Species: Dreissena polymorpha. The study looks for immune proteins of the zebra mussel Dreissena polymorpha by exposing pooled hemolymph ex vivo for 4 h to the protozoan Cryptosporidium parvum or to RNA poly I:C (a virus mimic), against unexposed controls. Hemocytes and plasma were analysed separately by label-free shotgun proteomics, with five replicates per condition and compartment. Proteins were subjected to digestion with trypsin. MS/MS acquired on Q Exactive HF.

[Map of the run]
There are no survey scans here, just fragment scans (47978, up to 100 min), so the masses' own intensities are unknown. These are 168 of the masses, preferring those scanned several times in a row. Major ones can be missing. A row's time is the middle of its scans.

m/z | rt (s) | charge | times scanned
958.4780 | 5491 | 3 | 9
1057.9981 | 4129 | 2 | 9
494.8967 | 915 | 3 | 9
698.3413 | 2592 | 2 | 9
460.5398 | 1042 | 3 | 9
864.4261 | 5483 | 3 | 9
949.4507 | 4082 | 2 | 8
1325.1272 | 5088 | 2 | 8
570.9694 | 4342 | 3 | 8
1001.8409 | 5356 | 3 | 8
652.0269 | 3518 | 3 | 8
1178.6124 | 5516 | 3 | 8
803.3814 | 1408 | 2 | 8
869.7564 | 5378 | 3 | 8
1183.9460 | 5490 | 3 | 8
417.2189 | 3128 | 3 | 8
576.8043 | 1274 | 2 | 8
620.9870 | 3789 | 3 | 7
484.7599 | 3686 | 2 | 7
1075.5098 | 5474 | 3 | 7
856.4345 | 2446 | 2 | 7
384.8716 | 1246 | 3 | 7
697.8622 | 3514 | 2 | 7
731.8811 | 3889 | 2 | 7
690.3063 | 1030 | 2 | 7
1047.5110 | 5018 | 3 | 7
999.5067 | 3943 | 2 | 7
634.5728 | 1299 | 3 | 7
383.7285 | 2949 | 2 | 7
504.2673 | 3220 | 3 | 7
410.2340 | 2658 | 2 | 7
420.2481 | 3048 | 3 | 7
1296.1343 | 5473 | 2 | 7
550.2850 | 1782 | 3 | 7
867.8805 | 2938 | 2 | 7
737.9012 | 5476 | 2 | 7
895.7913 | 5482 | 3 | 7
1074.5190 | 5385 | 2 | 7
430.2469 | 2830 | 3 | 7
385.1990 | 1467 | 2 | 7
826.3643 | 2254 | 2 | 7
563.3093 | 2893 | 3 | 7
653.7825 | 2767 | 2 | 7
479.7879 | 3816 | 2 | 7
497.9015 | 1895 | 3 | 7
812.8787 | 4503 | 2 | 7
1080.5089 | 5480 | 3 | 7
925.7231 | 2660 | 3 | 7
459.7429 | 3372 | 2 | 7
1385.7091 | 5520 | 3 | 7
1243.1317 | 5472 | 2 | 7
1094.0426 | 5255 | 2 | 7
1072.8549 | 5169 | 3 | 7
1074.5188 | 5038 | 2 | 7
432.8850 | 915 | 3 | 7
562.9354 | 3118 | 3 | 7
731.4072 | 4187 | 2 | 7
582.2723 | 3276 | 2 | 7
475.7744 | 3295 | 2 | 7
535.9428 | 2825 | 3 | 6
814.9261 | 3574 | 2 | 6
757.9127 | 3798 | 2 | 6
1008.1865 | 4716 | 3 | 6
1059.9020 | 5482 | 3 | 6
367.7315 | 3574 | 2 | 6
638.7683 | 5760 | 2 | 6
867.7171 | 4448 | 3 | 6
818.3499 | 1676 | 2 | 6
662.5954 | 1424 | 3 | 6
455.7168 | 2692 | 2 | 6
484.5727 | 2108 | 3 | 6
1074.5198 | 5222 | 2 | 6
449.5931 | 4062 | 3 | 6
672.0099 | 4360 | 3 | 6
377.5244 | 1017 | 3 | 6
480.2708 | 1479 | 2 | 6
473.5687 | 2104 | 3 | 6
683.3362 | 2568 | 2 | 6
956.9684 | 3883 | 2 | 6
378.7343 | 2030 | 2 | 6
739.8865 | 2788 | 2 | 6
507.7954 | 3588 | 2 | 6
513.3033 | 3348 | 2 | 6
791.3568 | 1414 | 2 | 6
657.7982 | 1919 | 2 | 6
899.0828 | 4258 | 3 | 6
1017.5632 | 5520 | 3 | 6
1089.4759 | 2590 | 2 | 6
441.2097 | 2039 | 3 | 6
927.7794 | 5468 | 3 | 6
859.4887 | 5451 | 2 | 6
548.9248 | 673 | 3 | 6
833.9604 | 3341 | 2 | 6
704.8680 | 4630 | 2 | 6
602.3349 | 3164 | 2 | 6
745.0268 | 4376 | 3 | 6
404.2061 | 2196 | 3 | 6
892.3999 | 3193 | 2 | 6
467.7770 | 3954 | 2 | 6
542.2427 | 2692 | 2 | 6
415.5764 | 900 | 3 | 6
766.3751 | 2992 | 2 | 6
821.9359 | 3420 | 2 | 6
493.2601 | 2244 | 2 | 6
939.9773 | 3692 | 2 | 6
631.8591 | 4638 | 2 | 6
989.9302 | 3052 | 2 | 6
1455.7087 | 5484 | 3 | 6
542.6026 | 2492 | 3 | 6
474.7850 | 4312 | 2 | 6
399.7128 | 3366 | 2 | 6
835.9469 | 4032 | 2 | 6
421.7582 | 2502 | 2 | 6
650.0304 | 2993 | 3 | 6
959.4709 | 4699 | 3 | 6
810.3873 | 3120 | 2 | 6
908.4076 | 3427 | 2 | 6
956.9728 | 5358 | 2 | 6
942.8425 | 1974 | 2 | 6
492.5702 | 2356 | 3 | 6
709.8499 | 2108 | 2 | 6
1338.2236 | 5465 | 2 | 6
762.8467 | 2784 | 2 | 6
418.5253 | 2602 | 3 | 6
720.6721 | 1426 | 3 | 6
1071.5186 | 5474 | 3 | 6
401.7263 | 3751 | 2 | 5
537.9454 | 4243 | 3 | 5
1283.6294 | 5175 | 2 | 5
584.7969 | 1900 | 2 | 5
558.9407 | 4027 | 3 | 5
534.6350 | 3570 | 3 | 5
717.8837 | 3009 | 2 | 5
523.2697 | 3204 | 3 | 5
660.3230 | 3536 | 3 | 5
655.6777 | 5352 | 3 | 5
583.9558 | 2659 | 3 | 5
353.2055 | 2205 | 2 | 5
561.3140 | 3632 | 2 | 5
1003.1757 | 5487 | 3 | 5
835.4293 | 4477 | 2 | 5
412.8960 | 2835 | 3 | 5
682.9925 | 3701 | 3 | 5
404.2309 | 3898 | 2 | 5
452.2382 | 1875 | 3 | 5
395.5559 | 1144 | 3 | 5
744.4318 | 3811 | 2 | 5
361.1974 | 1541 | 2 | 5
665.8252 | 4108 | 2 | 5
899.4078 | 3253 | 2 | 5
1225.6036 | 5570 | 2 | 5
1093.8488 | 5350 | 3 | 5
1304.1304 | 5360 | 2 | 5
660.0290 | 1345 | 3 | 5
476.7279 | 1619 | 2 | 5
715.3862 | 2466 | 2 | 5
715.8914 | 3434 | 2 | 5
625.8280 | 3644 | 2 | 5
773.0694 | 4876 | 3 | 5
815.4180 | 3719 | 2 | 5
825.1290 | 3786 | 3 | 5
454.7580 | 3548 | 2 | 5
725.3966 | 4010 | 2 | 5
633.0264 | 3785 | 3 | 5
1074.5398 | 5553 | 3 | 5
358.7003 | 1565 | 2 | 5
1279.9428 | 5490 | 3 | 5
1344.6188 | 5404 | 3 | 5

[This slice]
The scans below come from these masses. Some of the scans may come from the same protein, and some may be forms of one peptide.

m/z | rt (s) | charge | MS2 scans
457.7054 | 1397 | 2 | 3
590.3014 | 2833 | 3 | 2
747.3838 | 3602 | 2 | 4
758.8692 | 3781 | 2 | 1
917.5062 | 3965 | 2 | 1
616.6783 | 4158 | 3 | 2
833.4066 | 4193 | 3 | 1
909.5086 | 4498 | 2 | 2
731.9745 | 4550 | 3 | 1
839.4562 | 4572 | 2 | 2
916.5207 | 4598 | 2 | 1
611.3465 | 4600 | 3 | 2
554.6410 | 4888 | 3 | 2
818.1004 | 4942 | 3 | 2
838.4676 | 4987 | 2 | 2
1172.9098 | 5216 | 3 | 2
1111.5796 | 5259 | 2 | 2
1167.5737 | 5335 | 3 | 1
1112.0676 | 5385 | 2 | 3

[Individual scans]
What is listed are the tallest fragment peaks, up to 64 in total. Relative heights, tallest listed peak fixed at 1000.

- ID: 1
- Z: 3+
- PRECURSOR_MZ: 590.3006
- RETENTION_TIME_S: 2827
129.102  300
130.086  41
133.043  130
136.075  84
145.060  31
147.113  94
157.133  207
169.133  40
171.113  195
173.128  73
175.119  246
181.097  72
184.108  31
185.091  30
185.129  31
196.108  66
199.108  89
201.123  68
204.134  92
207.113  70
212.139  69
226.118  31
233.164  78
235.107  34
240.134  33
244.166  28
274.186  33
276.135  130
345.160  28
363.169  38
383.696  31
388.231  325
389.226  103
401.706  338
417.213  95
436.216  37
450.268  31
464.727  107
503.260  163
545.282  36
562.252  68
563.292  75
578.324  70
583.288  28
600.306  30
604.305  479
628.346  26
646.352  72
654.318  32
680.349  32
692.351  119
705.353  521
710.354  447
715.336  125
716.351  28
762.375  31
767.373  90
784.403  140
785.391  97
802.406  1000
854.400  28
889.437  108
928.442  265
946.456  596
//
Peak assignments: 145.060 is int(GS), 171.113 is int(IG), 173.128 is int(SI-CO), 175.119 is y1, 181.097 is int(PT-H2O), 185.091 is int(SP), 199.108 is int(PT), 201.123 is int(SI), 207.113 is int(SF-CO), 212.139 is b2-CH4SO, 235.107 is int(SF), 274.186 is y2, 276.135 is b2, 345.160 is b3-H2O, 363.169 is b3, 388.231 is y3, 401.706 is y7^2+, 436.216 is y8-H2O^2+, 464.727 is y9-H2O^2+, 503.260 is y4, 563.292 is b5, 604.305 is y5, 646.352 is b6-CH4SO, 692.351 is b6-H2O, 705.353 is y6, 710.354 is b6, 784.403 is y7-H2O, 802.406 is y7, 889.437 is y8, 928.442 is y9-H2O, 946.456 is y9
Rank 1: M[+15.9949]KSISFIGSPTTDNVR, 99%

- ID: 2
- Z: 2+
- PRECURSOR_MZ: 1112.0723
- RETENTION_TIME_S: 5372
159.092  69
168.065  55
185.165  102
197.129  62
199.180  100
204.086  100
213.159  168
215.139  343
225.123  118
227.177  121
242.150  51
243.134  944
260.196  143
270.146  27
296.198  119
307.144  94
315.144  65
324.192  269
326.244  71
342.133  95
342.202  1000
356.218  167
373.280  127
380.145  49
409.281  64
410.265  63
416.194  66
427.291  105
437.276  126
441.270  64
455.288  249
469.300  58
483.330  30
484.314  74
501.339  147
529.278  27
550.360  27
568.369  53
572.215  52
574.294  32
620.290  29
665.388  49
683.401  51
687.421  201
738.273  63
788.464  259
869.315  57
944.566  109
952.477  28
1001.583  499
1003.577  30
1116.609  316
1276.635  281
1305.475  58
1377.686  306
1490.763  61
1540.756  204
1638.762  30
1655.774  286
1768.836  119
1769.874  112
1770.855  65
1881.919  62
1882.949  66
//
Peak assignments: 159.092 is imm. W, 185.165 is int(LV-CO), 199.180 is int(LL-CO), 213.159 is int(LV), 215.139 is a2, 225.123 is b2-H2O, 227.177 is int(LL), 242.150 is int(QL), 243.134 is b2, 260.196 is y2, 315.144 is int(WQ), 324.192 is b3-H2O, 326.244 is int(LVL), 342.202 is b3, 373.280 is y3, 380.145 is int(DYT), 416.194 is int(TWQ), 427.291 is a4, 437.276 is b4-H2O, 441.270 is int(VLLD), 455.288 is b4, 483.330 is y4-H2O, 484.314 is y4-NH3, 501.339 is y4, 529.278 is int(TWQL), 550.360 is b5-H2O, 568.369 is b5, 665.388 is b6-H2O, 683.401 is b6, 687.421 is y5, 788.464 is y6, 944.566 is y8, 1001.583 is y9, 1116.609 is y10, 1276.635 is y11, 1377.686 is y12, 1540.756 is y13, 1638.762 is y14-NH3, 1655.774 is y14, 1768.836 is y15, 1881.919 is y16
Rank 1: ELVLLDYTC[+57.0215]N[+0.9840]GGVTWQLLK, 99%

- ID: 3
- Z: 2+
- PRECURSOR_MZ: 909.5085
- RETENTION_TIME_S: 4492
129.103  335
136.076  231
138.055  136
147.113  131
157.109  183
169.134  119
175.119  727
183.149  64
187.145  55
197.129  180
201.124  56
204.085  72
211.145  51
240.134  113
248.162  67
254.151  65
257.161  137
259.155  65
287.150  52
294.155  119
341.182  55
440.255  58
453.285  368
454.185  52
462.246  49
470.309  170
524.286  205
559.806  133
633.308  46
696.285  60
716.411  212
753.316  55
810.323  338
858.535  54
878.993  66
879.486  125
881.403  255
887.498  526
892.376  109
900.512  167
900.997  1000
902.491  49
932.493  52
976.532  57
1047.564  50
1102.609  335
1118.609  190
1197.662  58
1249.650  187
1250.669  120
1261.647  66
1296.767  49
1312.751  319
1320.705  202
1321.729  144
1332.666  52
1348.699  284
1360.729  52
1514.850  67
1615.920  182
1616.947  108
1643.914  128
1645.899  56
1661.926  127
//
Peak assignments: 136.076 is imm. Y, 157.109 is y1-H2O, 169.134 is int(VP-CO), 175.119 is y1, 183.149 is int(PL-CO), 197.129 is int(VP), 211.145 is int(PL), 257.161 is y2-NH3, 287.150 is b2-NH3, 453.285 is y4-NH3, 470.309 is y4, 524.286 is b9^2+, 559.806 is b10^2+, 633.308 is int(PYAAMV), 716.411 is b6, 900.512 is prec-H2O^2+, 900.997 is prec-NH3^2+, 976.532 is b8, 1047.564 is b9, 1102.609 is y10, 1118.609 is b10, 1249.650 is b11, 1312.751 is y12, 1348.699 is b12, 1514.850 is y14, 1615.920 is a15, 1643.914 is b15, 1661.926 is y15
Rank 1: RFTTPLPYAAMVPVVR, 99%

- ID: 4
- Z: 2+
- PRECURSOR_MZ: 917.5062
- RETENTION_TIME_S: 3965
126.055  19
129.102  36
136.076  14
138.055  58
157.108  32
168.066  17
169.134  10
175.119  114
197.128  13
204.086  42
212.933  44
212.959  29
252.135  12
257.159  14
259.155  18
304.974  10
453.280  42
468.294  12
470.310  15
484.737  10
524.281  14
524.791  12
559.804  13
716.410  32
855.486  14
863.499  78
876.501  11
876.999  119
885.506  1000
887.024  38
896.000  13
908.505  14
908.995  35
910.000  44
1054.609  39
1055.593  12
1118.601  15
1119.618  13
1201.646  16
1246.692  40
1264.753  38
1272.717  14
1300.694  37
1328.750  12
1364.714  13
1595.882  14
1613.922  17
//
Relative to scan 3, the neutral mass is about 16.00 Da heavier. Shared peaks include scan 3's b6, b9^2+, b10, b10^2+, y1 and y4. Moved by the same mass: that scan's b12 to 1364.714, y12 to 1328.750.
Peak assignments: 136.076 is imm. Y, 157.108 is y1-H2O, 175.119 is y1, 257.159 is y2-NH3, 453.280 is y4-NH3, 470.310 is y4, 524.281 is b9^2+, 559.804 is b10^2+, 716.410 is b6, 885.506 is prec-CH4SO^2+, 908.505 is prec-H2O^2+, 908.995 is prec-NH3^2+, 1054.609 is y10-CH4SO, 1118.601 is b10, 1201.646 is b11-CH4SO, 1328.750 is y12, 1364.714 is b12
Rank 1: RFTTPLPYAAM[+15.9949]VPVVR, 90%

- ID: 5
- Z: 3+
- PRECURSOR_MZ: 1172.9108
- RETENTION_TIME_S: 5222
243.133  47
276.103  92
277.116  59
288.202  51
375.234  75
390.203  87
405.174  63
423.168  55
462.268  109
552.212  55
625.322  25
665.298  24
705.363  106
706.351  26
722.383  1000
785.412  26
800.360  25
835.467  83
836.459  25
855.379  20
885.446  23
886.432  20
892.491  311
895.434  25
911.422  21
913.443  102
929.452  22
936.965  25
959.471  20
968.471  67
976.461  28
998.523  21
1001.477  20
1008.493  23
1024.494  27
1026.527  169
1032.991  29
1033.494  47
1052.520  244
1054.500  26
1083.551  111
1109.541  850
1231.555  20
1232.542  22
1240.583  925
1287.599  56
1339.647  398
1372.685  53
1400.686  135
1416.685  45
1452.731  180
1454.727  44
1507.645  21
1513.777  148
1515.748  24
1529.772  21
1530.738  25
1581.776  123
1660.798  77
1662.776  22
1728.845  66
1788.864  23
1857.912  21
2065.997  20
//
Peak assignments: 243.133 is int(EL), 276.103 is int(M[+15.9949]Q), 277.116 is int(FE), 288.202 is y2, 375.234 is y3, 390.203 is int(FEL), 405.174 is int(QFE), 423.168 is int(M[+15.9949]QF), 462.268 is y4, 552.212 is int(M[+15.9949]QFE), 705.363 is y6-NH3, 722.383 is y6, 835.467 is y7, 885.446 is a8, 892.491 is y8, 895.434 is b8-H2O, 913.443 is b8, 959.471 is b17-H2O^2+, 968.471 is b17^2+, 1026.527 is b9, 1032.991 is b18^2+, 1033.494 is b18^2+ iso1, 1052.520 is y9, 1083.551 is b10, 1109.541 is y10, 1240.583 is y11, 1339.647 is y12, 1372.685 is a13, 1400.686 is b13, 1452.731 is y13, 1513.777 is b14, 1581.776 is y14, 1660.798 is b15, 1728.845 is y15, 1788.864 is b16
Rank 1: LLTTESMHIGPGYIM[+15.9949]QFELVMGC[+57.0215]GLPYSSLR, 99%

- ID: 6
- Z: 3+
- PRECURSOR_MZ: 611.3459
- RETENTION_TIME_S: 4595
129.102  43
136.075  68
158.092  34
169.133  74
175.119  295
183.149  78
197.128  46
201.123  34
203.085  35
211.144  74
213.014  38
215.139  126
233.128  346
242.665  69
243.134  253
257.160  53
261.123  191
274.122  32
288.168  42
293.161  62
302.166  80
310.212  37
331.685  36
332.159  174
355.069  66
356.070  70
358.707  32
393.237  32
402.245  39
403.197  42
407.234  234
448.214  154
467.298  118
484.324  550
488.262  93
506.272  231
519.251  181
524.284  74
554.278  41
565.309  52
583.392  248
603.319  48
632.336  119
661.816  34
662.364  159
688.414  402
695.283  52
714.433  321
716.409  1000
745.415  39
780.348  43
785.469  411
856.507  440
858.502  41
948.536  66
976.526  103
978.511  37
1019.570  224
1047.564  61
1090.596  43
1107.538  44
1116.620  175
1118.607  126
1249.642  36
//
Peak assignments: none
Rank 1: no peptide assigned

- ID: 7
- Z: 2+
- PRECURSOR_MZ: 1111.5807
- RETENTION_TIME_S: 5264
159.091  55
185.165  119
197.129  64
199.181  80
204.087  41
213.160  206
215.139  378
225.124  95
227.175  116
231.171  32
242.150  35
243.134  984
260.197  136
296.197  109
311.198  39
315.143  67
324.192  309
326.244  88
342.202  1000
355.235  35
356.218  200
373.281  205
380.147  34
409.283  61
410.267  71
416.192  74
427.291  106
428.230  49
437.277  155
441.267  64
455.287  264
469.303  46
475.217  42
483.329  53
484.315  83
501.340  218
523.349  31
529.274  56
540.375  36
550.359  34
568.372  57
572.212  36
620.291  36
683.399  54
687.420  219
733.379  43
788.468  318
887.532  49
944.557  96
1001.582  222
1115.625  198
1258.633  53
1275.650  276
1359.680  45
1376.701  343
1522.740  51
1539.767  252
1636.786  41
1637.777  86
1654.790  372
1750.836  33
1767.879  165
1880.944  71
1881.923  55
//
Against scan 2, the neutral mass is about 0.98 Da lighter. Recurring here: that scan's b6, y2, y3, y4, y5, y6, y8 and y9. Shifted by that mass: scan 2's y10 to 1115.625, y11 to 1275.650, y12 to 1376.701, y13 to 1539.767, y14 to 1654.790.
Peak assignments: 159.091 is imm. W, 185.165 is int(LV-CO), 199.181 is int(LL-CO), 213.160 is int(LV), 215.139 is a2, 225.124 is b2-H2O, 227.175 is int(LL), 242.150 is int(QL), 243.134 is b2, 260.197 is y2, 315.143 is int(WQ), 324.192 is b3-H2O, 326.244 is int(LVL), 342.202 is b3, 355.235 is int(QLL), 373.281 is y3, 380.147 is int(DYT), 416.192 is int(TWQ), 427.291 is a4, 428.230 is int(WQL), 437.277 is b4-H2O, 455.287 is b4, 483.329 is y4-H2O, 484.315 is y4-NH3, 501.340 is y4, 529.274 is int(TWQL), 540.375 is a5, 550.359 is b5-H2O, 568.372 is b5, 683.399 is b6, 687.420 is y5, 788.468 is y6, 887.532 is y7, 944.557 is y8, 1001.582 is y9, 1115.625 is y10, 1258.633 is y11-NH3, 1275.650 is y11, 1359.680 is y12-NH3, 1376.701 is y12, 1522.740 is y13-NH3, 1539.767 is y13, 1636.786 is y14-H2O, 1637.777 is y14-NH3, 1654.790 is y14, 1750.836 is y15-NH3, 1767.879 is y15, 1880.944 is y16
Rank 1: ELVLLDYTC[+57.0215]NGGVTWQLLK, 99%

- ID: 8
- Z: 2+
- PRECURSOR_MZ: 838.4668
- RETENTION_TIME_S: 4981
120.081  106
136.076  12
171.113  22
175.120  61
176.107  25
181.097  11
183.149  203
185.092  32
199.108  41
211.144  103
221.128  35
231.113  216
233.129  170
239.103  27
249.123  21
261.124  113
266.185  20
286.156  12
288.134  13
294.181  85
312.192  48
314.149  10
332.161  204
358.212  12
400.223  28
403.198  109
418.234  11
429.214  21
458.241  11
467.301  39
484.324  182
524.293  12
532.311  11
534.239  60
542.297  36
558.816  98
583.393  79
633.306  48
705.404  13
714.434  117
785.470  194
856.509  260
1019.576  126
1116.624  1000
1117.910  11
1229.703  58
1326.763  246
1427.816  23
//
Peak assignments: 120.081 is imm. F, 136.076 is imm. Y, 171.113 is int(TP-CO), 181.097 is int(TP-H2O), 183.149 is int(PL-CO), 199.108 is int(TP), 211.144 is int(PL), 221.128 is a2, 231.113 is b2-H2O, 233.129 is int(PY-CO), 249.123 is b2, 261.124 is int(PY), 294.181 is int(TPL-H2O), 312.192 is int(TPL), 332.161 is b3-H2O, 403.198 is int(PYAA), 429.214 is b4-H2O, 467.301 is y4-NH3, 484.324 is y4, 534.239 is int(PYAAM), 542.297 is b5-H2O, 558.816 is y10^2+, 583.393 is y5, 633.306 is int(PYAAMV), 705.404 is y13-H2O^2+, 714.434 is y6, 785.470 is y7, 856.509 is y8, 1019.576 is y9, 1116.624 is y10, 1229.703 is y11, 1326.763 is y12, 1427.816 is y13
Rank 1: FTTPLPYAAMVPVVR[+14.0157], 25%

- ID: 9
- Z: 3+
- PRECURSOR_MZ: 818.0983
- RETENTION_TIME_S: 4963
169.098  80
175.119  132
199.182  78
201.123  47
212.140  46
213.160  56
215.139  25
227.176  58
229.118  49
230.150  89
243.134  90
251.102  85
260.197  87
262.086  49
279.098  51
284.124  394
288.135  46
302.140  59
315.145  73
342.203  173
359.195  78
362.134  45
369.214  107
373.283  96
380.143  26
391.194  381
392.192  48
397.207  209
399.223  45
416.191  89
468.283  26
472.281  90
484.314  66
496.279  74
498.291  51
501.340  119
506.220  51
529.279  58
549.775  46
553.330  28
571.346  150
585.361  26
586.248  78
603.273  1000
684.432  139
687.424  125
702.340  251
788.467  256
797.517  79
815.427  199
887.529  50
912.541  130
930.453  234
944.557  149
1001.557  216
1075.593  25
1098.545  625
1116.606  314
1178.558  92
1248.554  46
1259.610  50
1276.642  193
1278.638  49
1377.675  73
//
Relative to scan 2, the neutral mass is about 229.14 Da heavier. Shared peaks include that scan's y3, y4, y5, y6, y8, y10, y11 and y12. Moved by the same mass: scan 2's b2 to 472.281 (b4 here), b3 to 571.346 (b5 here), b4 to 684.432 (b6 here), b5 to 797.517 (b7 here), b6 to 912.541 (b8 here).
Peak assignments: 212.140 is b2-H2O, 230.150 is b2, 260.197 is y2, 342.203 is int(ELV), 359.195 is b3, 362.134 is int(DYT-H2O), 373.283 is y3, 380.143 is int(DYT), 416.191 is int(TWQ), 472.281 is b4, 484.314 is y4-NH3, 501.340 is y4, 529.279 is int(TWQL), 553.330 is b5-H2O, 571.346 is b5, 684.432 is b6, 687.424 is y5, 788.467 is y6, 797.517 is b7, 887.529 is y7, 912.541 is b8, 944.557 is y8, 1075.593 is b9, 1116.606 is y10, 1259.610 is y11-NH3, 1276.642 is y11, 1377.675 is y12
Rank 1: TKELVLLDYTC[+57.0215]N[+0.9840]GGVTWQLLK, 95%

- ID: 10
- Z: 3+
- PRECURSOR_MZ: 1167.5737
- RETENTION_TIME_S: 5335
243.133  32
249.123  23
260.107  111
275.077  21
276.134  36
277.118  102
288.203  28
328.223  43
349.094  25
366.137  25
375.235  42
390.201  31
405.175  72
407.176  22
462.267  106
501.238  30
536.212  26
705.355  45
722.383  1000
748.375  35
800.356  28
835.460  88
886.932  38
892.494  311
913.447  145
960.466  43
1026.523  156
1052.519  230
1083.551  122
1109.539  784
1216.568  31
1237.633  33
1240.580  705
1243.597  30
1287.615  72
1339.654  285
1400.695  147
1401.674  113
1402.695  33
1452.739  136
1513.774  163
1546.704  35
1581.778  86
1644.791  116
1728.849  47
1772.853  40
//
Relative to scan 5, the neutral mass is about 16.01 Da lighter. Shared peaks include that scan's y8, y9, y10, y11, y12, y13, y14 and y15. Shifted by that mass, divided by the ion's charge: scan 5's b15 to 1644.791, b16 to 1772.853, b17^2+ to 960.466.
Peak assignments: 243.133 is int(EL), 249.123 is int(FE-CO), 260.107 is int(MQ), 276.134 is int(QF), 277.118 is int(FE), 288.203 is y2, 328.223 is b3, 375.235 is y3, 390.201 is int(FEL), 405.175 is int(QFE), 407.176 is int(MQF), 462.267 is y4, 705.355 is y6-NH3, 722.383 is y6, 748.375 is b14-H2O^2+, 835.460 is y7, 886.932 is b16^2+, 892.494 is y8, 913.447 is b8, 960.466 is b17^2+, 1026.523 is b9, 1052.519 is y9, 1083.551 is b10, 1109.539 is y10, 1237.633 is b12, 1240.580 is y11, 1339.654 is y12, 1400.695 is b13, 1452.739 is y13, 1513.774 is b14, 1581.778 is y14, 1644.791 is b15, 1728.849 is y15, 1772.853 is b16
Rank 1: LLTTESMHIGPGYIMQFELVMGC[+57.0215]GLPYSSLR, 99%

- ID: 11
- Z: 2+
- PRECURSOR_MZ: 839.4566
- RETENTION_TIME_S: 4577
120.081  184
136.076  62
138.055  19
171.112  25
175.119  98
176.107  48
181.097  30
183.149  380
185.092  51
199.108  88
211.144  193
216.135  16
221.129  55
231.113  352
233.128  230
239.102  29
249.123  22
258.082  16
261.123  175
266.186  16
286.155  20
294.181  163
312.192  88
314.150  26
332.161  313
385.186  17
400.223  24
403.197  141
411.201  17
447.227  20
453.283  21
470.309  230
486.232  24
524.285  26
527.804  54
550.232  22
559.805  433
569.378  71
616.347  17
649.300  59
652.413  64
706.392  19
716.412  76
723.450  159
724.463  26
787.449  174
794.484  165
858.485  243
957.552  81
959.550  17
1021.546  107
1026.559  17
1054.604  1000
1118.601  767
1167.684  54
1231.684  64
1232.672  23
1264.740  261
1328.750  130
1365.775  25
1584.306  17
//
Against scan 4, this peptide measures about 156.10 Da lighter. The peaks in common include scan 4's y1, y4 and y12.
Peak assignments: 120.081 is imm. F, 136.076 is imm. Y, 171.112 is int(TP-CO), 175.119 is y1, 181.097 is int(TP-H2O), 183.149 is int(PL-CO), 199.108 is int(TP), 211.144 is int(PL), 221.129 is a2, 231.113 is b2-H2O, 233.128 is int(PY-CO), 249.123 is b2, 261.123 is int(PY), 294.181 is int(TPL-H2O), 312.192 is int(TPL), 332.161 is b3-H2O, 403.197 is int(PYAA), 447.227 is b4, 453.283 is y4-NH3, 470.309 is y4, 527.804 is y10-CH4SO^2+, 550.232 is int(PYAAM[+15.9949]), 559.805 is y10^2+, 569.378 is y5, 616.347 is y11^2+, 649.300 is int(PYAAM[+15.9949]V), 652.413 is y6-CH4SO, 706.392 is y13-H2O^2+, 716.412 is y6, 723.450 is y7-CH4SO, 787.449 is y7, 794.484 is y8-CH4SO, 858.485 is y8, 957.552 is y9-CH4SO, 1021.546 is y9, 1054.604 is y10-CH4SO, 1118.601 is y10, 1167.684 is y11-CH4SO, 1231.684 is y11, 1264.740 is y12-CH4SO, 1328.750 is y12
Rank 1: FTTPLPYAAM[+15.9949]VPVVR, 99%

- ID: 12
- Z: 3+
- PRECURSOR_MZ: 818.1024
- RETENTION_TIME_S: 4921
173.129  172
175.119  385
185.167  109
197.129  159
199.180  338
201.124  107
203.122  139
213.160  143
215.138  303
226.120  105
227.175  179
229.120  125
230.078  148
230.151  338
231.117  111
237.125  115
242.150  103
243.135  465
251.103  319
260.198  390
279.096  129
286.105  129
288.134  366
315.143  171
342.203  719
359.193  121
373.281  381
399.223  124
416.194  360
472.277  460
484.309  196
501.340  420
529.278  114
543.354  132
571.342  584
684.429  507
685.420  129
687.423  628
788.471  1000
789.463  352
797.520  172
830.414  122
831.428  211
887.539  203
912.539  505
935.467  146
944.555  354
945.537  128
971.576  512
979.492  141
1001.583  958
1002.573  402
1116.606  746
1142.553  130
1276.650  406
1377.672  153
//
Same precursor as scan 9. Shared peaks include that scan's y4, y5, y6, y7, y8, y10, y11 and y12.
Peak assignments: 173.129 is int(VT-CO), 185.167 is int(LV-CO), 199.180 is int(LL-CO), 201.124 is int(VT), 213.160 is int(LV), 215.138 is int(EL-CO), 227.175 is int(LL), 229.120 is int(LD), 230.078 is int(N[+0.9840]GG), 230.151 is b2, 242.150 is int(QL), 243.135 is int(EL), 251.103 is int(DY-CO), 260.198 is y2, 279.096 is int(DY), 288.134 is int(TW), 315.143 is int(WQ), 342.203 is int(ELV), 359.193 is b3, 373.281 is y3, 416.194 is int(TWQ), 472.277 is b4, 484.309 is y4-NH3, 501.340 is y4, 529.278 is int(TWQL), 543.354 is a5, 571.342 is b5, 684.429 is b6, 687.423 is y5, 788.471 is y6, 797.520 is b7, 887.539 is y7, 912.539 is b8, 944.555 is y8, 1001.583 is y9, 1116.606 is y10, 1276.650 is y11, 1377.672 is y12
Rank 1: TKELVLLDYTC[+57.0215]N[+0.9840]GGVTWQLLK, 95%

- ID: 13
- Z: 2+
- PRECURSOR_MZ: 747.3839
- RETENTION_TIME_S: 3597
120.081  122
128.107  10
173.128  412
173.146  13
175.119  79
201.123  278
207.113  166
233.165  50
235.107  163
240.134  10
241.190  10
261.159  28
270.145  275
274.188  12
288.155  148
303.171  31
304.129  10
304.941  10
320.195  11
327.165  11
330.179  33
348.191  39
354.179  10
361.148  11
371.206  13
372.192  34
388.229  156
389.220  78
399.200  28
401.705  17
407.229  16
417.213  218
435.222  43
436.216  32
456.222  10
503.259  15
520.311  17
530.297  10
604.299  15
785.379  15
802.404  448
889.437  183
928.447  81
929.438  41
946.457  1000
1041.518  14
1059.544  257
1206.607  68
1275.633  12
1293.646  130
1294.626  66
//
Compared with scan 1, this peptide measures about 275.13 Da lighter. The peaks in common include scan 1's y2, y3, y4, y5, y7, y7^2+, y8 and y9. Moved by the same mass: that scan's b6 to 435.222 (b4 here).
Peak assignments: 120.081 is imm. F, 173.128 is a2, 175.119 is y1, 201.123 is b2, 207.113 is int(SF-CO), 233.165 is int(FI-CO), 235.107 is int(SF), 261.159 is int(FI), 270.145 is b3-H2O, 274.188 is y2, 288.155 is b3, 330.179 is int(ISF-H2O), 348.191 is int(ISF), 371.206 is y3-NH3, 388.229 is y3, 401.705 is y7^2+, 407.229 is a4, 417.213 is b4-H2O, 435.222 is b4, 436.216 is y8-H2O^2+, 503.259 is y4, 530.297 is b5-H2O, 604.299 is y5, 785.379 is y7-NH3, 802.404 is y7, 889.437 is y8, 928.447 is y9-H2O, 929.438 is y9-NH3, 946.457 is y9, 1041.518 is y10-H2O, 1059.544 is y10, 1206.607 is y11, 1275.633 is y12-H2O, 1293.646 is y12
Rank 1: SISFIGSPTTDNVR, 99%

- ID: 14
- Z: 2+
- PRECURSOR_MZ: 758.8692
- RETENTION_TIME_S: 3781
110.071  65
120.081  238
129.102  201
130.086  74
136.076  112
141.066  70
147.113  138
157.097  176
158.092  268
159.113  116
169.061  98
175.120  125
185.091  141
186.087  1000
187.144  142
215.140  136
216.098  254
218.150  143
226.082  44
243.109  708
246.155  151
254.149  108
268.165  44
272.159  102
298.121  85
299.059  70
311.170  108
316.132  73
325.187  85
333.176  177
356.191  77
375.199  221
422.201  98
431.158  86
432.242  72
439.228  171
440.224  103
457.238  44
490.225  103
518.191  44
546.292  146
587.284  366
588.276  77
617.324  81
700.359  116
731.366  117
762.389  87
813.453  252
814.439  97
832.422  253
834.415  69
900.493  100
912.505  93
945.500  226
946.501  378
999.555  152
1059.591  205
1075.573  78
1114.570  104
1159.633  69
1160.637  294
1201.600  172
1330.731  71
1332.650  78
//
Peak assignments: 157.097 is a2, 158.092 is y1-NH3, 175.120 is y1, 185.091 is b2, 246.155 is y2, 298.121 is b3-H2O, 316.132 is b3, 375.199 is y3, 431.158 is int(PMSD), 490.225 is y4, 518.191 is b5, 587.284 is y5, 700.359 is y6, 813.453 is y7, 912.505 is y8, 999.555 is y9, 1114.570 is y10, 1201.600 is y11, 1332.650 is y12
Rank 1: SPMSDSVLLPN[+0.9840]EAR, 99%

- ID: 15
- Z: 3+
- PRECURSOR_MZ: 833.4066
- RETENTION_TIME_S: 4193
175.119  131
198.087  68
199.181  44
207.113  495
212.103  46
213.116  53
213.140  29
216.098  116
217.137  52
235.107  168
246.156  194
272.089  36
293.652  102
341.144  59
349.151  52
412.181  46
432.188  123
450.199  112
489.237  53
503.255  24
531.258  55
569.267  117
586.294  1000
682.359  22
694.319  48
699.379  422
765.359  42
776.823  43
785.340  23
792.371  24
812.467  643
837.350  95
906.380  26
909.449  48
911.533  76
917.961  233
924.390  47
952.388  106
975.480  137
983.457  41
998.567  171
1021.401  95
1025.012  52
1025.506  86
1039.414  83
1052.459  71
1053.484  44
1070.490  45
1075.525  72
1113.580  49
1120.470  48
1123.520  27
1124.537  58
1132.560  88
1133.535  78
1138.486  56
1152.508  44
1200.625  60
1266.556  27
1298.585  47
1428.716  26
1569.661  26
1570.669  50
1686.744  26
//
Peak assignments: 175.119 is y1, 198.087 is int(NT-H2O), 207.113 is a2, 212.103 is int(PN), 216.098 is int(NT), 235.107 is b2, 246.156 is y2, 293.652 is y5^2+, 341.144 is int(PNE), 349.151 is b3, 412.181 is int(PNEA), 432.188 is b4-H2O, 450.199 is b4, 489.237 is y4, 531.258 is b5-H2O, 569.267 is y5-NH3, 586.294 is y5, 682.359 is y6-NH3, 699.379 is y6, 785.340 is b14-H2O^2+, 812.467 is y7, 909.449 is y16-NH3^2+, 911.533 is y8, 917.961 is y16^2+, 975.480 is y17^2+, 983.457 is b8, 998.567 is y9, 1025.012 is y18^2+, 1025.506 is y18^2+ iso1, 1070.490 is b9, 1075.525 is y19^2+, 1113.580 is y10, 1132.560 is y20^2+, 1200.625 is y11, 1298.585 is b11, 1428.716 is y13, 1569.661 is b14-H2O, 1570.669 is b14-H2O iso1, 1686.744 is b15
Rank 1: SFNTVDYRSPMSDSVLLPNEAR, 99%

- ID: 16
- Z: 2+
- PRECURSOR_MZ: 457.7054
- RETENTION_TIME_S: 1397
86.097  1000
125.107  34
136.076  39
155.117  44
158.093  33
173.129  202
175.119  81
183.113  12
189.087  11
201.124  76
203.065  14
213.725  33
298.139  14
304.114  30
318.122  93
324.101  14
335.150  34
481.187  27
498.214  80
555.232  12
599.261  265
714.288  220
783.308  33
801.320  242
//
Peak assignments: 86.097 is imm. L/I, 136.076 is imm. Y, 158.093 is y1-NH3, 173.129 is a2, 175.119 is y1, 183.113 is b2-H2O, 201.124 is b2, 203.065 is int(SD), 298.139 is b3-H2O, 304.114 is int(SDT), 318.122 is y2-NH3, 324.101 is int(YC[+57.0215]), 335.150 is y2, 481.187 is y3-NH3, 498.214 is y3, 599.261 is y4, 714.288 is y5, 783.308 is y6-H2O, 801.320 is y6
Rank 1: LSDTYC[+57.0215]R, 99%

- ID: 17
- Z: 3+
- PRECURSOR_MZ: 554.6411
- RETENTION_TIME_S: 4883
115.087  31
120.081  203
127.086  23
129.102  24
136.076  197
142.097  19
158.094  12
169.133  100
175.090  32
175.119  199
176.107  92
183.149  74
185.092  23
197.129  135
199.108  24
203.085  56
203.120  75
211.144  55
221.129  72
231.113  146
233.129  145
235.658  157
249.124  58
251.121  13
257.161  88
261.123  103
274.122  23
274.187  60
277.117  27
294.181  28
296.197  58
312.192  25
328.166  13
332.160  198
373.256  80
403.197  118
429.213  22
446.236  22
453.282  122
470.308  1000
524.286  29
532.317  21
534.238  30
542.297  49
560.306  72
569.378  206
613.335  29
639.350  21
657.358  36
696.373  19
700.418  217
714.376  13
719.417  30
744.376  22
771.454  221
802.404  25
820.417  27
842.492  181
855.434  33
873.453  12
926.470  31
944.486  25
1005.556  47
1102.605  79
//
Relative to scan 11, the neutral mass is about 16.00 Da lighter. Shared peaks include that scan's b2, y1, y4 and y5. Moved by the same mass: scan 11's y6 to 700.418, y7 to 771.454, y8 to 842.492, y9 to 1005.556, y10 to 1102.605.
Peak assignments: 120.081 is imm. F, 136.076 is imm. Y, 158.094 is y1-NH3, 169.133 is int(VP-CO), 175.090 is int(AM-CO), 175.119 is y1, 183.149 is int(PL-CO), 197.129 is int(VP), 199.108 is int(TP), 203.085 is int(AM), 211.144 is int(PL), 221.129 is a2, 231.113 is b2-H2O, 233.129 is int(PY-CO), 235.658 is y4^2+, 249.124 is b2, 257.161 is y2-NH3, 261.123 is int(PY), 274.122 is int(AAM), 274.187 is y2, 294.181 is int(TPL-H2O), 296.197 is int(VPV), 312.192 is int(TPL), 332.160 is b3-H2O, 373.256 is y3, 403.197 is int(PYAA), 429.213 is b4-H2O, 453.282 is y4-NH3, 470.308 is y4, 534.238 is int(PYAAM), 542.297 is b5-H2O, 560.306 is b5, 569.378 is y5, 613.335 is int(PLPYAA), 639.350 is b6-H2O, 657.358 is b6, 700.418 is y6, 771.454 is y7, 820.417 is b7, 842.492 is y8, 873.453 is b8-H2O, 944.486 is b9-H2O, 1005.556 is y9, 1102.605 is y10
Rank 1: FTTPLPYAAMVPVVR, 99%

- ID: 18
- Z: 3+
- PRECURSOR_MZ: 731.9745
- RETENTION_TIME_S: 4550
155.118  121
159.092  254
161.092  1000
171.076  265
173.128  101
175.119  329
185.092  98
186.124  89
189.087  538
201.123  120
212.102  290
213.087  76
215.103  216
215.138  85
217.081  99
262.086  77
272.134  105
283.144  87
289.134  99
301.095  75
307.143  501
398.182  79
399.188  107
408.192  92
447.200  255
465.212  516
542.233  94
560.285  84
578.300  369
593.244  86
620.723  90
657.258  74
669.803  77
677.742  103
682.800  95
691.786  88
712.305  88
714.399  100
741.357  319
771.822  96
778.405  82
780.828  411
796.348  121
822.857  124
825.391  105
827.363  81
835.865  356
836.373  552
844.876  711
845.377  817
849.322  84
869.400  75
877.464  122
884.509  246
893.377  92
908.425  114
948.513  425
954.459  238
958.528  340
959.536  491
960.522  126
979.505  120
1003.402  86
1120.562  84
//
Peak assignments: 159.092 is imm. W, 161.092 is a2, 171.076 is b2-H2O, 185.092 is int(DP-CO), 189.087 is b2, 212.102 is int(PN), 213.087 is int(DP), 262.086 is int(TC[+57.0215]), 289.134 is y2-H2O, 307.143 is y2, 398.182 is int(PNW), 408.192 is y3, 447.200 is y4-H2O, 465.212 is y4, 560.285 is y5-H2O, 578.300 is y5, 741.357 is y6, 796.348 is y13^2+, 835.865 is y14-H2O^2+, 836.373 is y14-NH3^2+, 844.876 is y14^2+, 845.377 is y14^2+ iso1, 893.377 is y15-H2O^2+, 954.459 is y8, 1003.402 is y17^2+
Rank 1: TSSDDPNWALDNVYIGTC[+57.0215]K and a calcium ion in place of two protons (+37.947 Da), position not fixed by the fragments, 90%

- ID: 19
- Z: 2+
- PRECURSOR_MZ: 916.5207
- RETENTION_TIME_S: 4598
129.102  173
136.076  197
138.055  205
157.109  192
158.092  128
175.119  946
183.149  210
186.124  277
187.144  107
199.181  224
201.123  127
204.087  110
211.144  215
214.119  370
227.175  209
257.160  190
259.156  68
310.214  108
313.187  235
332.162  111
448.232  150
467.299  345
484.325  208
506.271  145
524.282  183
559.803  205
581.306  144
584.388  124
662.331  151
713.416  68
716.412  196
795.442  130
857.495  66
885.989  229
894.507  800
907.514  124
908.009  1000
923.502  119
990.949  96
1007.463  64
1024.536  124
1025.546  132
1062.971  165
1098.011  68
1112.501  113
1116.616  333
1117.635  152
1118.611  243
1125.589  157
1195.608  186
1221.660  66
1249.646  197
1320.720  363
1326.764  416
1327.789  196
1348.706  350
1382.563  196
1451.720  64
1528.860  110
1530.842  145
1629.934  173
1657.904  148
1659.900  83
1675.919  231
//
Peak assignments: none
Rank 1: no confident match

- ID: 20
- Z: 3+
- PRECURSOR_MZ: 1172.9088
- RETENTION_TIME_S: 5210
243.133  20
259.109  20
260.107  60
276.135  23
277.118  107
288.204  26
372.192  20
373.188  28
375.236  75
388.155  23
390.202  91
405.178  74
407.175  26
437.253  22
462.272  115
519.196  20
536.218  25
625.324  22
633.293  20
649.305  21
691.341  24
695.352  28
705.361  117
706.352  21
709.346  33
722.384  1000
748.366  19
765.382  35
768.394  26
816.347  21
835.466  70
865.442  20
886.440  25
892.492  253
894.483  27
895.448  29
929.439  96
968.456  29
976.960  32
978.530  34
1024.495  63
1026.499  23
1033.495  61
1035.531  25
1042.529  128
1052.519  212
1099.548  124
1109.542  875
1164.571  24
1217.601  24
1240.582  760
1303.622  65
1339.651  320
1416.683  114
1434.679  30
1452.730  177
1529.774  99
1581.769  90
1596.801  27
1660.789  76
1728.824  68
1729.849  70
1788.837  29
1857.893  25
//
Same precursor as scan 5 and at about the same time. A modification may sit on another residue here, which would move the fragments between the two sites. The peaks in common include scan 5's y8, y9, y10, y11, y12, y13, y14 and y15.
Peak assignments: 243.133 is int(EL), 259.109 is int(FE-H2O), 260.107 is int(MQ), 276.135 is int(QF), 277.118 is int(FE), 288.204 is y2, 372.192 is int(FEL-H2O), 373.188 is int(IMQ), 375.236 is y3, 390.202 is int(FEL), 405.178 is int(QFE), 407.175 is int(MQF), 462.272 is y4, 536.218 is int(MQFE), 625.324 is y5, 705.361 is y6-NH3, 722.384 is y6, 765.382 is b14^2+, 835.466 is y7, 865.442 is b8-CH4SO, 886.440 is b16-NH3^2+, 892.492 is y8, 929.439 is b8, 968.456 is b17^2+, 978.530 is b9-CH4SO, 1024.495 is b9-H2O, 1042.529 is b9, 1052.519 is y9, 1099.548 is b10, 1109.542 is y10, 1240.582 is y11, 1339.651 is y12, 1416.683 is b13, 1452.730 is y13, 1529.774 is b14, 1581.769 is y14, 1596.801 is b15-CH4SO, 1660.789 is b15, 1728.824 is y15, 1788.837 is b16
Rank 1: LLTTESM[+15.9949]HIGPGYIMQFELVMGC[+57.0215]GLPYSSLR, 99%

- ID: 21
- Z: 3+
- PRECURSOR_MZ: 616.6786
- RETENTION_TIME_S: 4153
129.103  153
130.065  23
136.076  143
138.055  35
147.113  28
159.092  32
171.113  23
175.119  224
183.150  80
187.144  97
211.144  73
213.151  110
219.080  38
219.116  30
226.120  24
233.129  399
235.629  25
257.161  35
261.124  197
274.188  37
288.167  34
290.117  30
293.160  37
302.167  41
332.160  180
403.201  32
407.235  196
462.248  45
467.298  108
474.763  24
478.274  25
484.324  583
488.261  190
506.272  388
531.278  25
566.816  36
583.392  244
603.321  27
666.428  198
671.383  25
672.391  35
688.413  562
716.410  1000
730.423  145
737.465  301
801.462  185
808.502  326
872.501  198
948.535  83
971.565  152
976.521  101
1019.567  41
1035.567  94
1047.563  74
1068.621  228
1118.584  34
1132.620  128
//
Peak assignments: none
Rank 1: no peptide assigned

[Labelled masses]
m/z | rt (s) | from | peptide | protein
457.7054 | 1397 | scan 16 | LSDTYC[+57.0215]R | Reelin (A0A9D4RW06)
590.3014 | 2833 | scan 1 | M[+15.9949]KSISFIGSPTTDNVR | Reelin (A0A9D4RW06)
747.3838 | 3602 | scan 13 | SISFIGSPTTDNVR | Reelin (A0A9D4RW06)
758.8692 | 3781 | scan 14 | SPMSDSVLLPN[+0.9840]EAR | Reelin (A0A9D4RW06)
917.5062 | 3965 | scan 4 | RFTTPLPYAAM[+15.9949]VPVVR | Reelin (A0A9D4RW06)
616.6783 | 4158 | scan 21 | unassigned | -
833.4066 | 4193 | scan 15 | SFNTVDYRSPMSDSVLLPNEAR | Reelin (A0A9D4RW06)
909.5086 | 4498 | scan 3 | RFTTPLPYAAMVPVVR | Reelin (A0A9D4RW06)
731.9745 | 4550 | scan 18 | TSSDDPNWALDNVYIGTC[+57.0215]K + a calcium ion in place of two protons (+37.947 Da) (site open) | Reelin (A0A9D4RW06)
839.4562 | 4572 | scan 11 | FTTPLPYAAM[+15.9949]VPVVR | Reelin (A0A9D4RW06)
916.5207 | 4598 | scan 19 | unassigned | -
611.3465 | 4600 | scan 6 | unassigned | -
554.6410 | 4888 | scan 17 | FTTPLPYAAMVPVVR | Reelin (A0A9D4RW06)
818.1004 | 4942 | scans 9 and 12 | TKELVLLDYTC[+57.0215]N[+0.9840]GGVTWQLLK | Reelin (A0A9D4RW06)
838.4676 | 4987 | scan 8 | FTTPLPYAAMVPVVR[+14.0157] (only a guess) | Reelin (A0A9D4RW06), if the peptide is right
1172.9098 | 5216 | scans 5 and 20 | LLTTESM[+15.9949]HIGPGYIMQFELVMGC[+57.0215]GLPYSSLR | Reelin (A0A9D4RW06)
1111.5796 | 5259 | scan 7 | ELVLLDYTC[+57.0215]NGGVTWQLLK | Reelin (A0A9D4RW06)
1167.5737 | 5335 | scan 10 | LLTTESMHIGPGYIMQFELVMGC[+57.0215]GLPYSSLR | Reelin (A0A9D4RW06)
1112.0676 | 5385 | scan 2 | ELVLLDYTC[+57.0215]N[+0.9840]GGVTWQLLK | Reelin (A0A9D4RW06)

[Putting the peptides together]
- Scans 1, 2, 3, 4, 5, 7, 9, 10, 11, 12, 13, 14, 15, 16, 17, 18 and 20: 11 peptides of Reelin (DPMN_004902, A0A9D4RW06). These scans cover residues 750-765, 771-789, 905-947, 1004-1010 and 1012-1058 of its 1178 residues. Scan 8 may belong here too.